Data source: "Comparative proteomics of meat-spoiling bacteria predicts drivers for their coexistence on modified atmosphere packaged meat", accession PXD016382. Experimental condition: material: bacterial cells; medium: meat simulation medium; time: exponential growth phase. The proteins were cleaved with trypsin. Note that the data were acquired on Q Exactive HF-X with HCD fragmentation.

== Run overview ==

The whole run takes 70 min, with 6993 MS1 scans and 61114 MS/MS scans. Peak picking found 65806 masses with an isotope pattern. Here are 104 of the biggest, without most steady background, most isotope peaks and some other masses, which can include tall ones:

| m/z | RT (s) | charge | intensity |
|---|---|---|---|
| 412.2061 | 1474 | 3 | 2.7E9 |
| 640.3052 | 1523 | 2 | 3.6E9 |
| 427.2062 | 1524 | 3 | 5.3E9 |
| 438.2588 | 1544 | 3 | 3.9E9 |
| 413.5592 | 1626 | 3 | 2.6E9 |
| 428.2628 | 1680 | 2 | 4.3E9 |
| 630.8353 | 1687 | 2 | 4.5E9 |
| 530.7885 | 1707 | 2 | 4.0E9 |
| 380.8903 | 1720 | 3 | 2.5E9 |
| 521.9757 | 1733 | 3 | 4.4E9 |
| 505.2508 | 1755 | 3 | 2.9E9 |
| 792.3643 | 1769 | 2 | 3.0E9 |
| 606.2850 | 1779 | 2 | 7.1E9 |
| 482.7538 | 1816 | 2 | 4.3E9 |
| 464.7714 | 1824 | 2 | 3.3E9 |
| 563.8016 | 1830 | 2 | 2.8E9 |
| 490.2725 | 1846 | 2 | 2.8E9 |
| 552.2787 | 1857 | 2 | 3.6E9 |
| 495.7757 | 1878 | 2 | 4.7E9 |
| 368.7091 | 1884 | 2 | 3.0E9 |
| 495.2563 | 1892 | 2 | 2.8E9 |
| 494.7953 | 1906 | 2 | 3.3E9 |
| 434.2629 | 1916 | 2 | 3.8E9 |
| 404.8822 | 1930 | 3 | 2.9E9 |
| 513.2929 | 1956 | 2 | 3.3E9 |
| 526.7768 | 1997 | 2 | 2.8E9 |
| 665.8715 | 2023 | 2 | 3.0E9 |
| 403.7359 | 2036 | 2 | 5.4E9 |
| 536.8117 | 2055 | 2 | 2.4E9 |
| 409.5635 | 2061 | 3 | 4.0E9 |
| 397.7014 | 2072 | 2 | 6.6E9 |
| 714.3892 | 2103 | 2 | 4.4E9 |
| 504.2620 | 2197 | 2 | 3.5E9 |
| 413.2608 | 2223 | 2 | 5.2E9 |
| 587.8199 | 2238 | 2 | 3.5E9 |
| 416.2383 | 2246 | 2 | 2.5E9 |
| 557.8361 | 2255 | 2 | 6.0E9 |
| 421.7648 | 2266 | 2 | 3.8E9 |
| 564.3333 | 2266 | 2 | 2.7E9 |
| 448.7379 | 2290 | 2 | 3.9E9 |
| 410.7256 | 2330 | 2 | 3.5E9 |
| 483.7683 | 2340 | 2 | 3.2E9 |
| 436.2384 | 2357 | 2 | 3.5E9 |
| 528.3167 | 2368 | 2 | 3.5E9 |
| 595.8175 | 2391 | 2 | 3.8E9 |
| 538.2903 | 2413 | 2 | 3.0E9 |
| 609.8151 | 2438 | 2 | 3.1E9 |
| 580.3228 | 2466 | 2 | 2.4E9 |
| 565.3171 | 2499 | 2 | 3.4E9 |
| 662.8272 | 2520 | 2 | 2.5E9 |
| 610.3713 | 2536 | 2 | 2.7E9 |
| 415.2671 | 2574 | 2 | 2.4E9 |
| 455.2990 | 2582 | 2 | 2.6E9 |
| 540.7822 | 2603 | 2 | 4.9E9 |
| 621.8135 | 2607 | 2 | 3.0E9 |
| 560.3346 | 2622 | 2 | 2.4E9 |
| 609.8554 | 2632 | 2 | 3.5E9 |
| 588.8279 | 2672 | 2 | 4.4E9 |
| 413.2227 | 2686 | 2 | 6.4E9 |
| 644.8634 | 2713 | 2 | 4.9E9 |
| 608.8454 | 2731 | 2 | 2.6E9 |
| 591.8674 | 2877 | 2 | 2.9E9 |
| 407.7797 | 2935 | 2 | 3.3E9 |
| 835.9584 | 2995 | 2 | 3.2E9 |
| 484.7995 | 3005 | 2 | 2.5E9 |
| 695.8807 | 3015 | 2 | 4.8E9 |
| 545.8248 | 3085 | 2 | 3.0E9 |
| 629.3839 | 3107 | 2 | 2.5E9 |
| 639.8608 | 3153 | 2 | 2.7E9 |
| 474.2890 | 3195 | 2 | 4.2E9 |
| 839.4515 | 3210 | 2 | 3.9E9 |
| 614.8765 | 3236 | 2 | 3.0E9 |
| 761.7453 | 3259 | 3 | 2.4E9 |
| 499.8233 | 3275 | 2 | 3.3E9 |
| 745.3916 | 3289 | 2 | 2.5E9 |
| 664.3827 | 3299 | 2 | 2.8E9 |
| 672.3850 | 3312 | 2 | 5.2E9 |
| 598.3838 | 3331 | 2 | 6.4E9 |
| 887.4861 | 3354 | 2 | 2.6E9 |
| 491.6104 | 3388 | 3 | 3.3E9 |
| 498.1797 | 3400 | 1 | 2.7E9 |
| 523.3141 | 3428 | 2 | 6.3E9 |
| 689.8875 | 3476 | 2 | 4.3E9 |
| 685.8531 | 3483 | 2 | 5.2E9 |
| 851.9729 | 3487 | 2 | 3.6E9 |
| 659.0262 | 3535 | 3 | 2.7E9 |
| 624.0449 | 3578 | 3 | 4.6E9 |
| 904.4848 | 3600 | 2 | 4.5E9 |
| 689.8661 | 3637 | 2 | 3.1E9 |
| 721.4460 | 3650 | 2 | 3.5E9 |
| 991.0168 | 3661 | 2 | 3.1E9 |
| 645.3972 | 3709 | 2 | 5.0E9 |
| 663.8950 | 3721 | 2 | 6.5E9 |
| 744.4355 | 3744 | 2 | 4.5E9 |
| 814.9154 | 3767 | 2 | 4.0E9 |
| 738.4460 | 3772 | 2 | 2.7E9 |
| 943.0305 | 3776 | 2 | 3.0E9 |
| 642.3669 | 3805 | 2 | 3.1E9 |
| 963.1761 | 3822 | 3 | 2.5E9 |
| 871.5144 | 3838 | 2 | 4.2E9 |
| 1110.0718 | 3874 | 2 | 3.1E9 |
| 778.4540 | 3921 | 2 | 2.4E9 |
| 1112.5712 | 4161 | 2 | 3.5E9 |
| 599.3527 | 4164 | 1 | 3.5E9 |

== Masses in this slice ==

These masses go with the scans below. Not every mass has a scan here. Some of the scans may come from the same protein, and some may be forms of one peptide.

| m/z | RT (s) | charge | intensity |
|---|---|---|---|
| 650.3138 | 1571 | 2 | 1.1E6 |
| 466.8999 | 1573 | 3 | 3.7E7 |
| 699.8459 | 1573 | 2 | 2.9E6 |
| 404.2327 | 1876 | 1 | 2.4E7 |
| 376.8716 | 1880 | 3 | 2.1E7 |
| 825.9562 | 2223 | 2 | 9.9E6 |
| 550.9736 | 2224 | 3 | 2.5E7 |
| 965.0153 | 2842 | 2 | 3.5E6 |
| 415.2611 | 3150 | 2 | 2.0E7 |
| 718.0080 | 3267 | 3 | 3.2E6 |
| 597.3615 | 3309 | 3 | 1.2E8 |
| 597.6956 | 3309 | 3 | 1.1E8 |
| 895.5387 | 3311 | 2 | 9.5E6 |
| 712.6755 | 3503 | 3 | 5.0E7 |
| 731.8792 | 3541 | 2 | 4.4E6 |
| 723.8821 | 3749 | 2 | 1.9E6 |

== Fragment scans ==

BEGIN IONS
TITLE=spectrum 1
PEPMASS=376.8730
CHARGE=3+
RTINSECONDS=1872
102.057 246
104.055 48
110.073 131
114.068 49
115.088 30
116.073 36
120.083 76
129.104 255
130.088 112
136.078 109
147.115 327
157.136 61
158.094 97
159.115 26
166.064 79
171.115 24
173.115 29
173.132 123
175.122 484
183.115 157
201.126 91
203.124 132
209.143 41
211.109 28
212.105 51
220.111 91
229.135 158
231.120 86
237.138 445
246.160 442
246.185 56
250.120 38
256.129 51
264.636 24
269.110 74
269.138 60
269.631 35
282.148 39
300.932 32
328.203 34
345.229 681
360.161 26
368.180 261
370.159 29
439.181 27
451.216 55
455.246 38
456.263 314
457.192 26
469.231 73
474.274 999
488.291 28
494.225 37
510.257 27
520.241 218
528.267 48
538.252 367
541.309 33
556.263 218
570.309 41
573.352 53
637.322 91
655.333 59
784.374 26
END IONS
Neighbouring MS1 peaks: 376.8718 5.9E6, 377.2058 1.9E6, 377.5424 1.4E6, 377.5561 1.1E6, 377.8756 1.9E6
Matched peaks: 175.122 is y1+ | 246.160 is y2+ | 345.229 is y3+ | 474.274 is y4+ | 237.138 is b2+ | 368.180 is b3+ | 469.231 is b4+ | 556.263 is b5+ | 655.333 is b6+ | 784.374 is b7+ | 158.094 is y1-NH3+ | 229.135 is y2-NH3+ | 328.203 is y3-NH3+ | 456.263 is y4-H2O+ | 451.216 is b4-H2O+ | 538.252 is b5-H2O+ | 269.631 is b5-H2O++ | 637.322 is b6-H2O+ | 209.143 is a2+ | 528.267 is a5+ | 171.115 is internal VA | 269.110 is internal HM | 370.159 is internal HMT | 457.192 is internal HMTS | 102.057 is imm E | 104.055 is imm M | 110.073 is imm H
Interpretation: VHMTSVEVAR
Conf.: 0.99

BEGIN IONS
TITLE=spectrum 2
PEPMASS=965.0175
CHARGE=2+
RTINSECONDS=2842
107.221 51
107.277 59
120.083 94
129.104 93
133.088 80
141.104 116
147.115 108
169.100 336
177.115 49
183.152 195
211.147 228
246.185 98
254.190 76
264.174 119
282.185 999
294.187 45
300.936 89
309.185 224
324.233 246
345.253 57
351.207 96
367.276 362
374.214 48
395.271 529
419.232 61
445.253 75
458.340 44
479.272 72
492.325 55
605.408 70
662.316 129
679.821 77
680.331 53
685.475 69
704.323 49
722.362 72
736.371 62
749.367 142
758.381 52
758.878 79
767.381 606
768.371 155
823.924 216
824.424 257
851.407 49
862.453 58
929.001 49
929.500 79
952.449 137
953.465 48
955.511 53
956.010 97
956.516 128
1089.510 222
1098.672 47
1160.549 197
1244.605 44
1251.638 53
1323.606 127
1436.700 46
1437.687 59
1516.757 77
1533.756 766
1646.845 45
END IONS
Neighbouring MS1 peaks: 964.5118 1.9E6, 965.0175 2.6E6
Matched peaks: 147.115 is y1+ | 294.187 is y2+ | 351.207 is y3+ | 479.272 is y4+ | 722.362 is y6+ | 851.407 is y7+ | 952.449 is y8+ | 1089.510 is y9+ | 1160.549 is y10+ | 1323.606 is y11+ | 662.316 is y11++ | 1436.700 is y12+ | 1533.756 is y13+ | 767.381 is y13++ | 1646.845 is y14+ | 823.924 is y14++ | 929.001 is y16++ | 169.100 is b2+ | 282.185 is b3+ | 395.271 is b4+ | 492.325 is b5+ | 605.408 is b6+ | 129.104 is y1-H2O+ | 758.381 is y13-H2O++ | 264.174 is b3-H2O+ | 141.104 is a2+ | 254.190 is a3+ | 367.276 is a4+ | 955.511 is parent-H2O++ | 183.152 is internal PI-CO | 211.147 is internal PI | 324.233 is internal PIL | 374.214 is internal PIY | 445.253 is internal PIYA | 120.083 is imm F | 758.878 is y13-H2O++ iso1 | 824.424 is y14++ iso1 | 929.500 is y16++ iso1 | 956.010 is parent-H2O++ iso1 | 956.516 is parent-H2O++ iso2
Interpretation: APILPIYAHTENEQGFK via the M+1 peak
Conf.: 0.99

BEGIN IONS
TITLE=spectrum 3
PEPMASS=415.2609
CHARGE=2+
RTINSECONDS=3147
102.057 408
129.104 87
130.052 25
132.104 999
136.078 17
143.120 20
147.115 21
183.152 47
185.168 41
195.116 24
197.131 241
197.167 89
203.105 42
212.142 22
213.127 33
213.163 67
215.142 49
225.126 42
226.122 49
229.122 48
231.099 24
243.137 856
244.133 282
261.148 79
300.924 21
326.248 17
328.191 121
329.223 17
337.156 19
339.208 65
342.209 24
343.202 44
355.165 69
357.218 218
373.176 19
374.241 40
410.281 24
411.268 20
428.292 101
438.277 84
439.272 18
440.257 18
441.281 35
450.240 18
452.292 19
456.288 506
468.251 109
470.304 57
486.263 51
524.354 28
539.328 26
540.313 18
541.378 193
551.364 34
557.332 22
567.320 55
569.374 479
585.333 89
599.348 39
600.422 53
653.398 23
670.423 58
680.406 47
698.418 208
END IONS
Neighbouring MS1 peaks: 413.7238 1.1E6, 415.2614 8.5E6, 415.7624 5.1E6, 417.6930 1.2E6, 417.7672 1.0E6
Matched peaks: 132.104 is y1+ | 261.148 is y2+ | 244.133 is b2+ | 357.218 is b3+ | 456.288 is b4+ | 569.374 is b5+ | 698.418 is b6+ | 243.137 is y2-H2O+ | 226.122 is b2-H2O+ | 339.208 is b3-H2O+ | 438.277 is b4-H2O+ | 551.364 is b5-H2O+ | 680.406 is b6-H2O+ | 329.223 is a3+ | 428.292 is a4+ | 541.378 is a5+ | 670.423 is a6+ | 185.168 is internal LV-CO | 213.163 is internal LV | 229.122 is internal DL | 326.248 is internal LVI | 328.191 is internal DLV | 342.209 is internal VIE | 102.057 is imm E
Interpretation: KDLVIEL
Conf.: 0.80

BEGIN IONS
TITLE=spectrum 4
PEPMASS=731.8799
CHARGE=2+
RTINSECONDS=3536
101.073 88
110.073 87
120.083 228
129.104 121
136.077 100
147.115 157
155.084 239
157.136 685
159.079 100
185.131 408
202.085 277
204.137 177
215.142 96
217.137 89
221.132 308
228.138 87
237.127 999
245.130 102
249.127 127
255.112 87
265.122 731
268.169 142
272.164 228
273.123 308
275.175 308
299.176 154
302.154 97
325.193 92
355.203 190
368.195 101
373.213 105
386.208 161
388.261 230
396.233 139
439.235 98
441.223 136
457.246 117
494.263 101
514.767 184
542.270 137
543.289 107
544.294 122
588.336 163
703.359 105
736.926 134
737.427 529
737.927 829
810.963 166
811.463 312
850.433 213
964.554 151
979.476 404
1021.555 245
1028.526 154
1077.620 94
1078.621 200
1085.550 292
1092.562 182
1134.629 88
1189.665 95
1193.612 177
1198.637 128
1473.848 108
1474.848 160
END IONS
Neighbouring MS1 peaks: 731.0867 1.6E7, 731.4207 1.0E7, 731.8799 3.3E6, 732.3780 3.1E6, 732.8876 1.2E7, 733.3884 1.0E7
Matched peaks: 147.115 is y1+ | 441.223 is y3+ | 542.270 is y4+ | 1028.526 is y8+ | 514.767 is y8++ | 1085.550 is y9+ | 1198.637 is y10+ | 265.122 is b2+ | 129.104 is y1-H2O+ | 1021.555 is y9-CH4SO+ | 1134.629 is y10-CH4SO+ | 237.127 is a2+ | 268.169 is internal IGP | 302.154 is internal GPF | 120.083 is imm F | 136.077 is imm Y
Interpretation: TYIGPFEITFM[+15.9949]K
Conf.: 0.99
Further peaks fit a co-eluting peptide: ALNSAIFPGIQGGPLEHVIAGK (3+), giving 185.131 is b2+ | 204.137 is y2+ | 275.175 is y3+ | 299.176 is b3+ | 386.208 is b4+ | 388.261 is y4+ | 457.246 is b5+ | 1077.620 is y11+

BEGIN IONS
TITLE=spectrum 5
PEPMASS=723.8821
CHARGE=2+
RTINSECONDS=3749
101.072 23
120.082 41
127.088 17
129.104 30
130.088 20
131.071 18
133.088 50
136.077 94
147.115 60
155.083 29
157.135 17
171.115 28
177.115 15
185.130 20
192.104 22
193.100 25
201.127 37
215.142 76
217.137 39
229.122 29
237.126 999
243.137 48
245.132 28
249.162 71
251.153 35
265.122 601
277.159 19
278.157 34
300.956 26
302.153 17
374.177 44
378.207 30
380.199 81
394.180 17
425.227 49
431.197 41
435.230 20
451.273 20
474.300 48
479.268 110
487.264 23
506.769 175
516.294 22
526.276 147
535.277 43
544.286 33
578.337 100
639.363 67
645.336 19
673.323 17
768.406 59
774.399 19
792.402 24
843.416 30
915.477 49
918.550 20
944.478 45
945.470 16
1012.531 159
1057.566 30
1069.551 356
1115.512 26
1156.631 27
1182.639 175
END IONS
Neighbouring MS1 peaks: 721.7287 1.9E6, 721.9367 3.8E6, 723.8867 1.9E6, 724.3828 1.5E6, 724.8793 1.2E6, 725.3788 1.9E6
Compared with scan 4, the neutral mass is about 16.00 Da lighter. Recurring here: scan 4's b2+ and y1+. Shifted by that mass, divided by the ion's charge: scan 4's y3+ to 425.227, y4+ to 526.276, y8+ to 1012.531, y8++ to 506.769, y9+ to 1069.551.
Matched peaks: 147.115 is y1+ | 278.157 is y2+ | 425.227 is y3+ | 526.276 is y4+ | 639.363 is y5+ | 768.406 is y6+ | 915.477 is y7+ | 1012.531 is y8+ | 506.769 is y8++ | 1069.551 is y9+ | 535.277 is y9++ | 1182.639 is y10+ | 265.122 is b2+ | 378.207 is b3+ | 435.230 is b4+ | 129.104 is y1-H2O+ | 130.088 is y1-NH3+ | 237.126 is a2+ | 127.088 is internal GP-CO | 155.083 is internal GP | 171.115 is internal IG | 215.142 is internal IT | 217.137 is internal PF-CO | 243.137 is internal EI | 245.132 is internal PF | 249.162 is internal YI-CO | 277.159 is internal YI | 302.153 is internal GPF | 374.177 is internal PFE | 431.197 is internal GPFE | 487.264 is internal PFEI | 120.082 is imm F | 136.077 is imm Y
Interpretation: TYIGPFEITFMK
Conf.: 0.99

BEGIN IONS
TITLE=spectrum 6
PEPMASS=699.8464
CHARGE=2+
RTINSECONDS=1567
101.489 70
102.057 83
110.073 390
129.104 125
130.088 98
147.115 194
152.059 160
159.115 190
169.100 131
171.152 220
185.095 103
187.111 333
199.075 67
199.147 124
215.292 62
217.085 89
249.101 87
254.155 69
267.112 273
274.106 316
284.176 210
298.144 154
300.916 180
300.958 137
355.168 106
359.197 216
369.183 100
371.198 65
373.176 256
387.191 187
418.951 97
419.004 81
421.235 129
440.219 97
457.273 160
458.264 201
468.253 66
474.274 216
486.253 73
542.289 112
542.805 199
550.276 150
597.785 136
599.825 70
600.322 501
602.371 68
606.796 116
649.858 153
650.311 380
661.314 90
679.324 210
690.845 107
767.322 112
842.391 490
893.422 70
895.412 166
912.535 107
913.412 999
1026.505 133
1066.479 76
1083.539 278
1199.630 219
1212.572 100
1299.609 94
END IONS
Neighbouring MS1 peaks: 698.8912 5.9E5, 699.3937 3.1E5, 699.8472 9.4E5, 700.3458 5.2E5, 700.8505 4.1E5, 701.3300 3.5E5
Matched peaks: 147.115 is y1+ | 284.176 is y2+ | 421.235 is y3+ | 550.276 is y4+ | 679.324 is y5+ | 842.391 is y6+ | 913.412 is y7+ | 1026.505 is y8+ | 1083.539 is y9+ | 1212.572 is y10+ | 606.796 is y10++ | 1299.609 is y11+ | 650.311 is y11++ | 187.111 is b2+ | 373.176 is b4+ | 486.253 is b5+ | 129.104 is y1-H2O+ | 130.088 is y1-NH3+ | 661.314 is y5-H2O+ | 895.412 is y7-H2O+ | 597.785 is y10-H2O++ | 169.100 is b2-H2O+ | 298.144 is b3-H2O+ | 355.168 is b4-H2O+ | 468.253 is b5-H2O+ | 159.115 is a2+ | 458.264 is a5+ | 690.845 is parent-H2O++ | 199.075 is internal SE-H2O | 217.085 is internal SE | 249.101 is internal EH-H2O | 267.112 is internal EH | 274.106 is internal SEG | 371.198 is internal EGIA | 387.191 is internal SEGI | 102.057 is imm E | 110.073 is imm H
Interpretation: VSEGIAYEEHHK
Conf.: 0.99

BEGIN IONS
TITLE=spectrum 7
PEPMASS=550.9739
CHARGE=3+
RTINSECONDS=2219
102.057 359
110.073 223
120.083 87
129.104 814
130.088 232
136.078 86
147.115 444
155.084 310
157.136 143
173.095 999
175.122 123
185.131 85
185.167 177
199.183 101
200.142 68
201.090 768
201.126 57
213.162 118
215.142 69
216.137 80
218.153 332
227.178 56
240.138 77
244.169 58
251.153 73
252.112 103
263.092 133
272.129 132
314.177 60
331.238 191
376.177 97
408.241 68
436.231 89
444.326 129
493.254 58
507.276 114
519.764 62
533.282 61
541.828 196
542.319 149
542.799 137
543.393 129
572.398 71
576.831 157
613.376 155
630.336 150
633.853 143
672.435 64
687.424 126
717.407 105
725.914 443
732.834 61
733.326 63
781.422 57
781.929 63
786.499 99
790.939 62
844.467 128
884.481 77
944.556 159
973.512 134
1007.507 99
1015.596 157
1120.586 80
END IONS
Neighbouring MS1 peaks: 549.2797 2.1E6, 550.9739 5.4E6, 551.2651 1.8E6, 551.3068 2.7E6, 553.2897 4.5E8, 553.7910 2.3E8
Matched peaks: 147.115 is y1+ | 218.153 is y2+ | 331.238 is y3+ | 444.326 is y4+ | 543.393 is y5+ | 672.435 is y6+ | 944.556 is y9+ | 1015.596 is y10+ | 576.831 is y11++ | 633.853 is y12++ | 725.914 is y14++ | 201.090 is b2+ | 272.129 is b3+ | 129.104 is y1-H2O+ | 130.088 is y1-NH3+ | 200.142 is y2-H2O+ | 201.126 is y2-NH3+ | 717.407 is y14-NH3++ | 781.929 is y15-NH3++ | 173.095 is a2+ | 157.136 is internal AI-CO | 185.131 is internal AI | 185.167 is internal VL-CO | 199.183 is internal LL-CO | 213.162 is internal VL | 227.178 is internal LL | 252.112 is internal NH | 314.177 is internal EAI | 102.057 is imm E | 110.073 is imm H
Interpretation: AEAINHAGNTEVLLAK
Conf.: 0.99

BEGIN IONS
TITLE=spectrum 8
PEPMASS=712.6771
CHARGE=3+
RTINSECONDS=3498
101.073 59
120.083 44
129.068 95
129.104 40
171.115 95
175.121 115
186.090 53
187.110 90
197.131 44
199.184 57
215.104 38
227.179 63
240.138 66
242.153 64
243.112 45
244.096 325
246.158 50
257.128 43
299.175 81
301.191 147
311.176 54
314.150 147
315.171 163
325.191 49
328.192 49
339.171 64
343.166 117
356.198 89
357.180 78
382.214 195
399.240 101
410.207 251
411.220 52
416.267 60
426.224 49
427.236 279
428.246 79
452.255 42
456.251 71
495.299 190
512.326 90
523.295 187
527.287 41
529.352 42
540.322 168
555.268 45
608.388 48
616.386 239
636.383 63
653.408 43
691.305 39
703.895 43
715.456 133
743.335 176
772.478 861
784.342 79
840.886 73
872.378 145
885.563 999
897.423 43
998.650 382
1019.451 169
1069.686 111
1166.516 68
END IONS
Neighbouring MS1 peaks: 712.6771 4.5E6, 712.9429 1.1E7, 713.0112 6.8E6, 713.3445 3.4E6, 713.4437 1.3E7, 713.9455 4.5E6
Matched peaks: 175.121 is y1+ | 426.224 is y3+ | 555.268 is y4+ | 743.335 is y6+ | 872.378 is y7+ | 1019.451 is y8+ | 1166.516 is y9+ | 691.305 is y11++ | 784.342 is y13++ | 840.886 is y14++ | 897.423 is y15++ | 129.068 is b2+ | 244.096 is b3+ | 343.166 is b4+ | 456.251 is b5+ | 101.073 is a2+ | 315.171 is a4+ | 328.192 is internal DVL | 120.083 is imm F
Interpretation: GADVLLADTNFFEGMENHR
Conf.: 0.99
Further peaks fit a co-eluting peptide: LGANAILGVSIAVAR (2+), giving 171.115 is b2+ | 242.153 is b3+ | 246.158 is y2+ | 356.198 is b4+ | 416.267 is y4+ | 427.236 is b5+ | 529.352 is y5+ | 540.322 is b6+ | 616.386 is y6+ | 653.408 is b7+ | 715.456 is y7+ | 772.478 is y8+ | 885.563 is y9+ | 998.650 is y10+ | 1069.686 is y11+

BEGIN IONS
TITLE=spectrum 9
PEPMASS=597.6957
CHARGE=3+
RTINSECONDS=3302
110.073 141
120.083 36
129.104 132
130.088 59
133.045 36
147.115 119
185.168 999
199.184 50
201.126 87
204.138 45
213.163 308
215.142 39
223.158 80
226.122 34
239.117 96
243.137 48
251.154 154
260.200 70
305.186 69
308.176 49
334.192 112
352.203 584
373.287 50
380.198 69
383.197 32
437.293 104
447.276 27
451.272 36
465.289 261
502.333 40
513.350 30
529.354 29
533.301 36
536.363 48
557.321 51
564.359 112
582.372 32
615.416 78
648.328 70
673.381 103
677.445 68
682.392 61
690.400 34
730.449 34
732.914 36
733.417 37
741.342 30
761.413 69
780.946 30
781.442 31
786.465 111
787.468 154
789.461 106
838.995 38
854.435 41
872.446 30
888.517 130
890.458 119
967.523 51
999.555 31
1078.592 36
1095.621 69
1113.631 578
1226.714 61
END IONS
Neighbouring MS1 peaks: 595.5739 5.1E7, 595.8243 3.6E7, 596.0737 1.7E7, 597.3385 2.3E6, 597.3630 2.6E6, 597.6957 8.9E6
Matched peaks: 147.115 is y1+ | 260.200 is y2+ | 373.287 is y3+ | 502.333 is y4+ | 615.416 is y5+ | 730.449 is y6+ | 787.468 is y7+ | 888.517 is y8+ | 1113.631 is y10+ | 557.321 is y10++ | 1226.714 is y11+ | 682.392 is y12++ | 732.914 is y13++ | 789.461 is y14++ | 838.995 is y15++ | 213.163 is b2+ | 564.359 is b5+ | 677.445 is b6+ | 129.104 is y1-H2O+ | 130.088 is y1-NH3+ | 999.555 is y9-NH3+ | 1095.621 is y10-H2O+ | 673.381 is y12-H2O++ | 780.946 is y14-NH3++ | 185.168 is a2+ | 536.363 is a5+ | 215.142 is internal LT | 223.158 is internal HL-CO | 226.122 is internal PQ | 239.117 is internal TH | 243.137 is internal LE | 251.154 is internal HL | 334.192 is internal LTH-H2O | 352.203 is internal LTH | 451.272 is internal VLTH | 465.289 is internal LTHL | 110.073 is imm H | 733.417 is y13++ iso1 | 781.442 is y14-NH3++ iso1
Interpretation: LVLTHLPQTGDLELLK via the M+1 peak
Conf.: 0.99

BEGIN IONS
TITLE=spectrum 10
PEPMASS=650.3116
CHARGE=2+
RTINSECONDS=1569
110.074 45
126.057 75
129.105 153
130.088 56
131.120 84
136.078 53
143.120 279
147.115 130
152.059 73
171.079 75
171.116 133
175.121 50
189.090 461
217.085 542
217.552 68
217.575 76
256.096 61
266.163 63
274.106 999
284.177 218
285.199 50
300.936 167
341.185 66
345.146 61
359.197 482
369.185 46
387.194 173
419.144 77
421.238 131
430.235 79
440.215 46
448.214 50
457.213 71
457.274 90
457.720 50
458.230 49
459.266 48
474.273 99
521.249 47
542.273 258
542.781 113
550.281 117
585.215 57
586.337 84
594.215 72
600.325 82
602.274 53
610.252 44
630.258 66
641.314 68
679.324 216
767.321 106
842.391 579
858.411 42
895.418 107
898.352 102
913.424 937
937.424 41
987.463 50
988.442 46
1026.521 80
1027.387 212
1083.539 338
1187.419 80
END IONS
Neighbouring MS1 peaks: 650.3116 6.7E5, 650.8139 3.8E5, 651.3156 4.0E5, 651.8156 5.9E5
Relative to scan 6, the neutral mass is about 99.07 Da lighter. The two peak together, so the shorter may have broken off the longer in the ion source. The peaks in common include that scan's y2+, y3+, y4+, y5+, y6+, y7+, y8+ and y9+. Moved by the same mass: scan 6's b4+ to 274.106 (b3+ here).
Matched peaks: 147.115 is y1+ | 284.177 is y2+ | 421.238 is y3+ | 550.281 is y4+ | 679.324 is y5+ | 842.391 is y6+ | 913.424 is y7+ | 457.213 is y7++ | 1026.521 is y8+ | 1083.539 is y9+ | 542.273 is y9++ | 217.085 is b2+ | 274.106 is b3+ | 387.194 is b4+ | 458.230 is b5+ | 129.105 is y1-H2O+ | 130.088 is y1-NH3+ | 266.163 is y2-H2O+ | 895.418 is y7-H2O+ | 448.214 is y7-H2O++ | 256.096 is b3-H2O+ | 369.185 is b4-H2O+ | 440.215 is b5-H2O+ | 189.090 is a2+ | 359.197 is a4+ | 430.235 is a5+ | 641.314 is parent-H2O++ | 143.120 is internal GI-CO | 171.116 is internal GI | 110.074 is imm H | 136.078 is imm Y
Interpretation: SEGIAYEEHHK
Conf.: 0.99

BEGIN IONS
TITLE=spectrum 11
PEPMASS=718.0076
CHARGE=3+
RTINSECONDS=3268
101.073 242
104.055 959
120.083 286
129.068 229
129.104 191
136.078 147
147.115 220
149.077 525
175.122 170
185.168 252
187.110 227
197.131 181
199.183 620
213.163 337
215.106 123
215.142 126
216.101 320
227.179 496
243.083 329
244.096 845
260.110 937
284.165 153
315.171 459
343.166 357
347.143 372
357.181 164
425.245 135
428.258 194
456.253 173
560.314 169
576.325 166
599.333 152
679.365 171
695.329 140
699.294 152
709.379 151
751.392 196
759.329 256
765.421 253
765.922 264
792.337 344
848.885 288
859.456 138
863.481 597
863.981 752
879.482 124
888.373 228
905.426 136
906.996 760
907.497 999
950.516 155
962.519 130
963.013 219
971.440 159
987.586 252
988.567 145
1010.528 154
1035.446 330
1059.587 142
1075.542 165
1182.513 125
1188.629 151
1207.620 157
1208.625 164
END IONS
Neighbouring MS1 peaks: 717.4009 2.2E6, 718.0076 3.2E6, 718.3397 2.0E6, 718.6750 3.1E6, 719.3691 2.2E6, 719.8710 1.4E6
Against scan 8, this peptide measures about 15.99 Da heavier. The peaks in common include scan 8's b2+, b3+, b4+, b5+ and y1+. Shifted by that mass, divided by the ion's charge: scan 8's y6+ to 759.329, y7+ to 888.373, y8+ to 1035.446, y9+ to 1182.513, y13++ to 792.337.
Matched peaks: 175.122 is y1+ | 759.329 is y6+ | 888.373 is y7+ | 1035.446 is y8+ | 1182.513 is y9+ | 792.337 is y13++ | 848.885 is y14++ | 905.426 is y15++ | 129.068 is b2+ | 244.096 is b3+ | 343.166 is b4+ | 456.253 is b5+ | 695.329 is y6-CH4SO+ | 971.440 is y8-CH4SO+ | 101.073 is a2+ | 216.101 is a3+ | 315.171 is a4+ | 428.258 is a5+ | 104.055 is imm M | 120.083 is imm F
Interpretation: GADVLLADTNFFEGM[+15.9949]ENHR
Conf.: 0.99

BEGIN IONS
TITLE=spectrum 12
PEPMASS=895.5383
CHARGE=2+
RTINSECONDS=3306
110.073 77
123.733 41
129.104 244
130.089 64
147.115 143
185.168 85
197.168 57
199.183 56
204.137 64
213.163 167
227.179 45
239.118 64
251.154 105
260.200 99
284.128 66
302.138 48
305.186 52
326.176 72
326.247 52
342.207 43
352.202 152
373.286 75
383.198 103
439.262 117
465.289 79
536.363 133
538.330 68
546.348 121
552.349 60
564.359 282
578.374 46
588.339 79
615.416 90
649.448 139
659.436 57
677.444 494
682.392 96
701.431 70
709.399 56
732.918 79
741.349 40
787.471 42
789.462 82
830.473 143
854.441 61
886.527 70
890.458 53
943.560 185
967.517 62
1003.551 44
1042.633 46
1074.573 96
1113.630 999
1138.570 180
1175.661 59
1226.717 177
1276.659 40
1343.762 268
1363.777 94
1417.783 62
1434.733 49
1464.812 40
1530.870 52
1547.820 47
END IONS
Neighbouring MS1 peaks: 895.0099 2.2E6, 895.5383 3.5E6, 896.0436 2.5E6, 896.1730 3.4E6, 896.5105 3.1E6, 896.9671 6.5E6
Matched peaks: 147.115 is y1+ | 260.200 is y2+ | 373.286 is y3+ | 615.416 is y5+ | 787.471 is y7+ | 1113.630 is y10+ | 1226.717 is y11+ | 1363.777 is y12+ | 682.392 is y12++ | 732.918 is y13++ | 789.462 is y14++ | 213.163 is b2+ | 326.247 is b3+ | 564.359 is b5+ | 677.444 is b6+ | 1175.661 is b11+ | 588.339 is b11++ | 1417.783 is b13+ | 709.399 is b13++ | 1530.870 is b14+ | 129.104 is y1-H2O+ | 130.089 is y1-NH3+ | 830.473 is y15-NH3++ | 546.348 is b5-H2O+ | 659.436 is b6-H2O+ | 185.168 is a2+ | 536.363 is a5+ | 649.448 is a6+ | 886.527 is parent-H2O++ | 199.183 is internal LL-CO | 227.179 is internal LL | 239.118 is internal TH | 251.154 is internal HL | 352.202 is internal LTH | 465.289 is internal LTHL | 110.073 is imm H
Interpretation: LVLTHLPQTGDLELLK
Conf.: 0.99

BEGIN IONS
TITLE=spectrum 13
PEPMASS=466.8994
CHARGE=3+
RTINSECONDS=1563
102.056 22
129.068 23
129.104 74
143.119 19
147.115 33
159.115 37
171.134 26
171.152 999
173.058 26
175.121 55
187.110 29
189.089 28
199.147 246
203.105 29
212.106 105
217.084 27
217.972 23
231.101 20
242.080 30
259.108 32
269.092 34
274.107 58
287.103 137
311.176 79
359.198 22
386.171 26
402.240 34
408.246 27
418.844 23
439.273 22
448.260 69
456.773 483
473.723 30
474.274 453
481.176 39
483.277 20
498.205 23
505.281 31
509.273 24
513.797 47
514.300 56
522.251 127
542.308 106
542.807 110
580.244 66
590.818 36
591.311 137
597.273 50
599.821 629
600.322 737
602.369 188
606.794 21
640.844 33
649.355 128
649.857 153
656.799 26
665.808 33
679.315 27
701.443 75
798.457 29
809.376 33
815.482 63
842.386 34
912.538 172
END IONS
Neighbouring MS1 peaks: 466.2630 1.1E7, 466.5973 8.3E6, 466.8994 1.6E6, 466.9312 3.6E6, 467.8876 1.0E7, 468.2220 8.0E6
The same neutral mass as scan 6, in a different charge state and at about the same time. The peaks in common include scan 6's b2+, y1+, y5+, y6+ and y10++.
Matched peaks: 147.115 is y1+ | 679.315 is y5+ | 842.386 is y6+ | 606.794 is y10++ | 187.110 is b2+ | 129.104 is y1-H2O+ | 159.115 is a2+ | 102.056 is imm E
Interpretation: VSEGIAYEEHHK
Conf.: 0.90

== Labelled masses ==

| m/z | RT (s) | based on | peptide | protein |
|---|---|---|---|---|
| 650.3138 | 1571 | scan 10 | SEGIAYEEHHK | MBL fold metallo-hydrolase (A0A2R7ZZD3) |
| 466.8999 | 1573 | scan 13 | VSEGIAYEEHHK | MBL fold metallo-hydrolase (A0A2R7ZZD3) |
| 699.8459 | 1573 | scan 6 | VSEGIAYEEHHK | MBL fold metallo-hydrolase (A0A2R7ZZD3) |
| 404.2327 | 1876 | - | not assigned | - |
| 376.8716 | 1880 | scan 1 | VHMTSVEVAR | MBL fold metallo-hydrolase (A0A2R7ZZD3) |
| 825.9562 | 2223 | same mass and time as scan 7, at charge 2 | AEAINHAGNTEVLLAK | MBL fold metallo-hydrolase (A0A2R7ZZD3) |
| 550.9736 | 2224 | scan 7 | AEAINHAGNTEVLLAK | MBL fold metallo-hydrolase (A0A2R7ZZD3) |
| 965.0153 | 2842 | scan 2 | APILPIYAHTENEQGFK via the M+1 peak | MBL fold metallo-hydrolase (A0A2R7ZZD3) |
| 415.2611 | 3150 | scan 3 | KDLVIEL (uncertain) | MBL fold metallo-hydrolase (A0A2R7ZZD3), if the peptide is right |
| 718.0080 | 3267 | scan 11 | GADVLLADTNFFEGM[+15.9949]ENHR | MBL fold metallo-hydrolase (A0A2R7ZZD3) |
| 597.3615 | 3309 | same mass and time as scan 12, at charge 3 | LVLTHLPQTGDLELLK | MBL fold metallo-hydrolase (A0A2R7ZZD3) |
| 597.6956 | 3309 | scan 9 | LVLTHLPQTGDLELLK via the M+1 peak | MBL fold metallo-hydrolase (A0A2R7ZZD3) |
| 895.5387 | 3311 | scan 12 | LVLTHLPQTGDLELLK | MBL fold metallo-hydrolase (A0A2R7ZZD3) |
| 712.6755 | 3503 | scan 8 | GADVLLADTNFFEGMENHR | MBL fold metallo-hydrolase (A0A2R7ZZD3) |
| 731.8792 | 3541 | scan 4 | TYIGPFEITFM[+15.9949]K | MBL fold metallo-hydrolase (A0A2R7ZZD3) |
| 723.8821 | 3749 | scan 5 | TYIGPFEITFMK | MBL fold metallo-hydrolase (A0A2R7ZZD3) |

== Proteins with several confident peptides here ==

- Scans 1, 2, 4, 5, 6, 7, 8, 9, 10, 11, 12 and 13: 8 peptides of MBL fold metallo-hydrolase (CKN69_08195, A0A2R7ZZD3). These scans cover residues 87-103, 110-133, 172-200 and 210-241 of its 248 residues. Scan 3 may belong here too.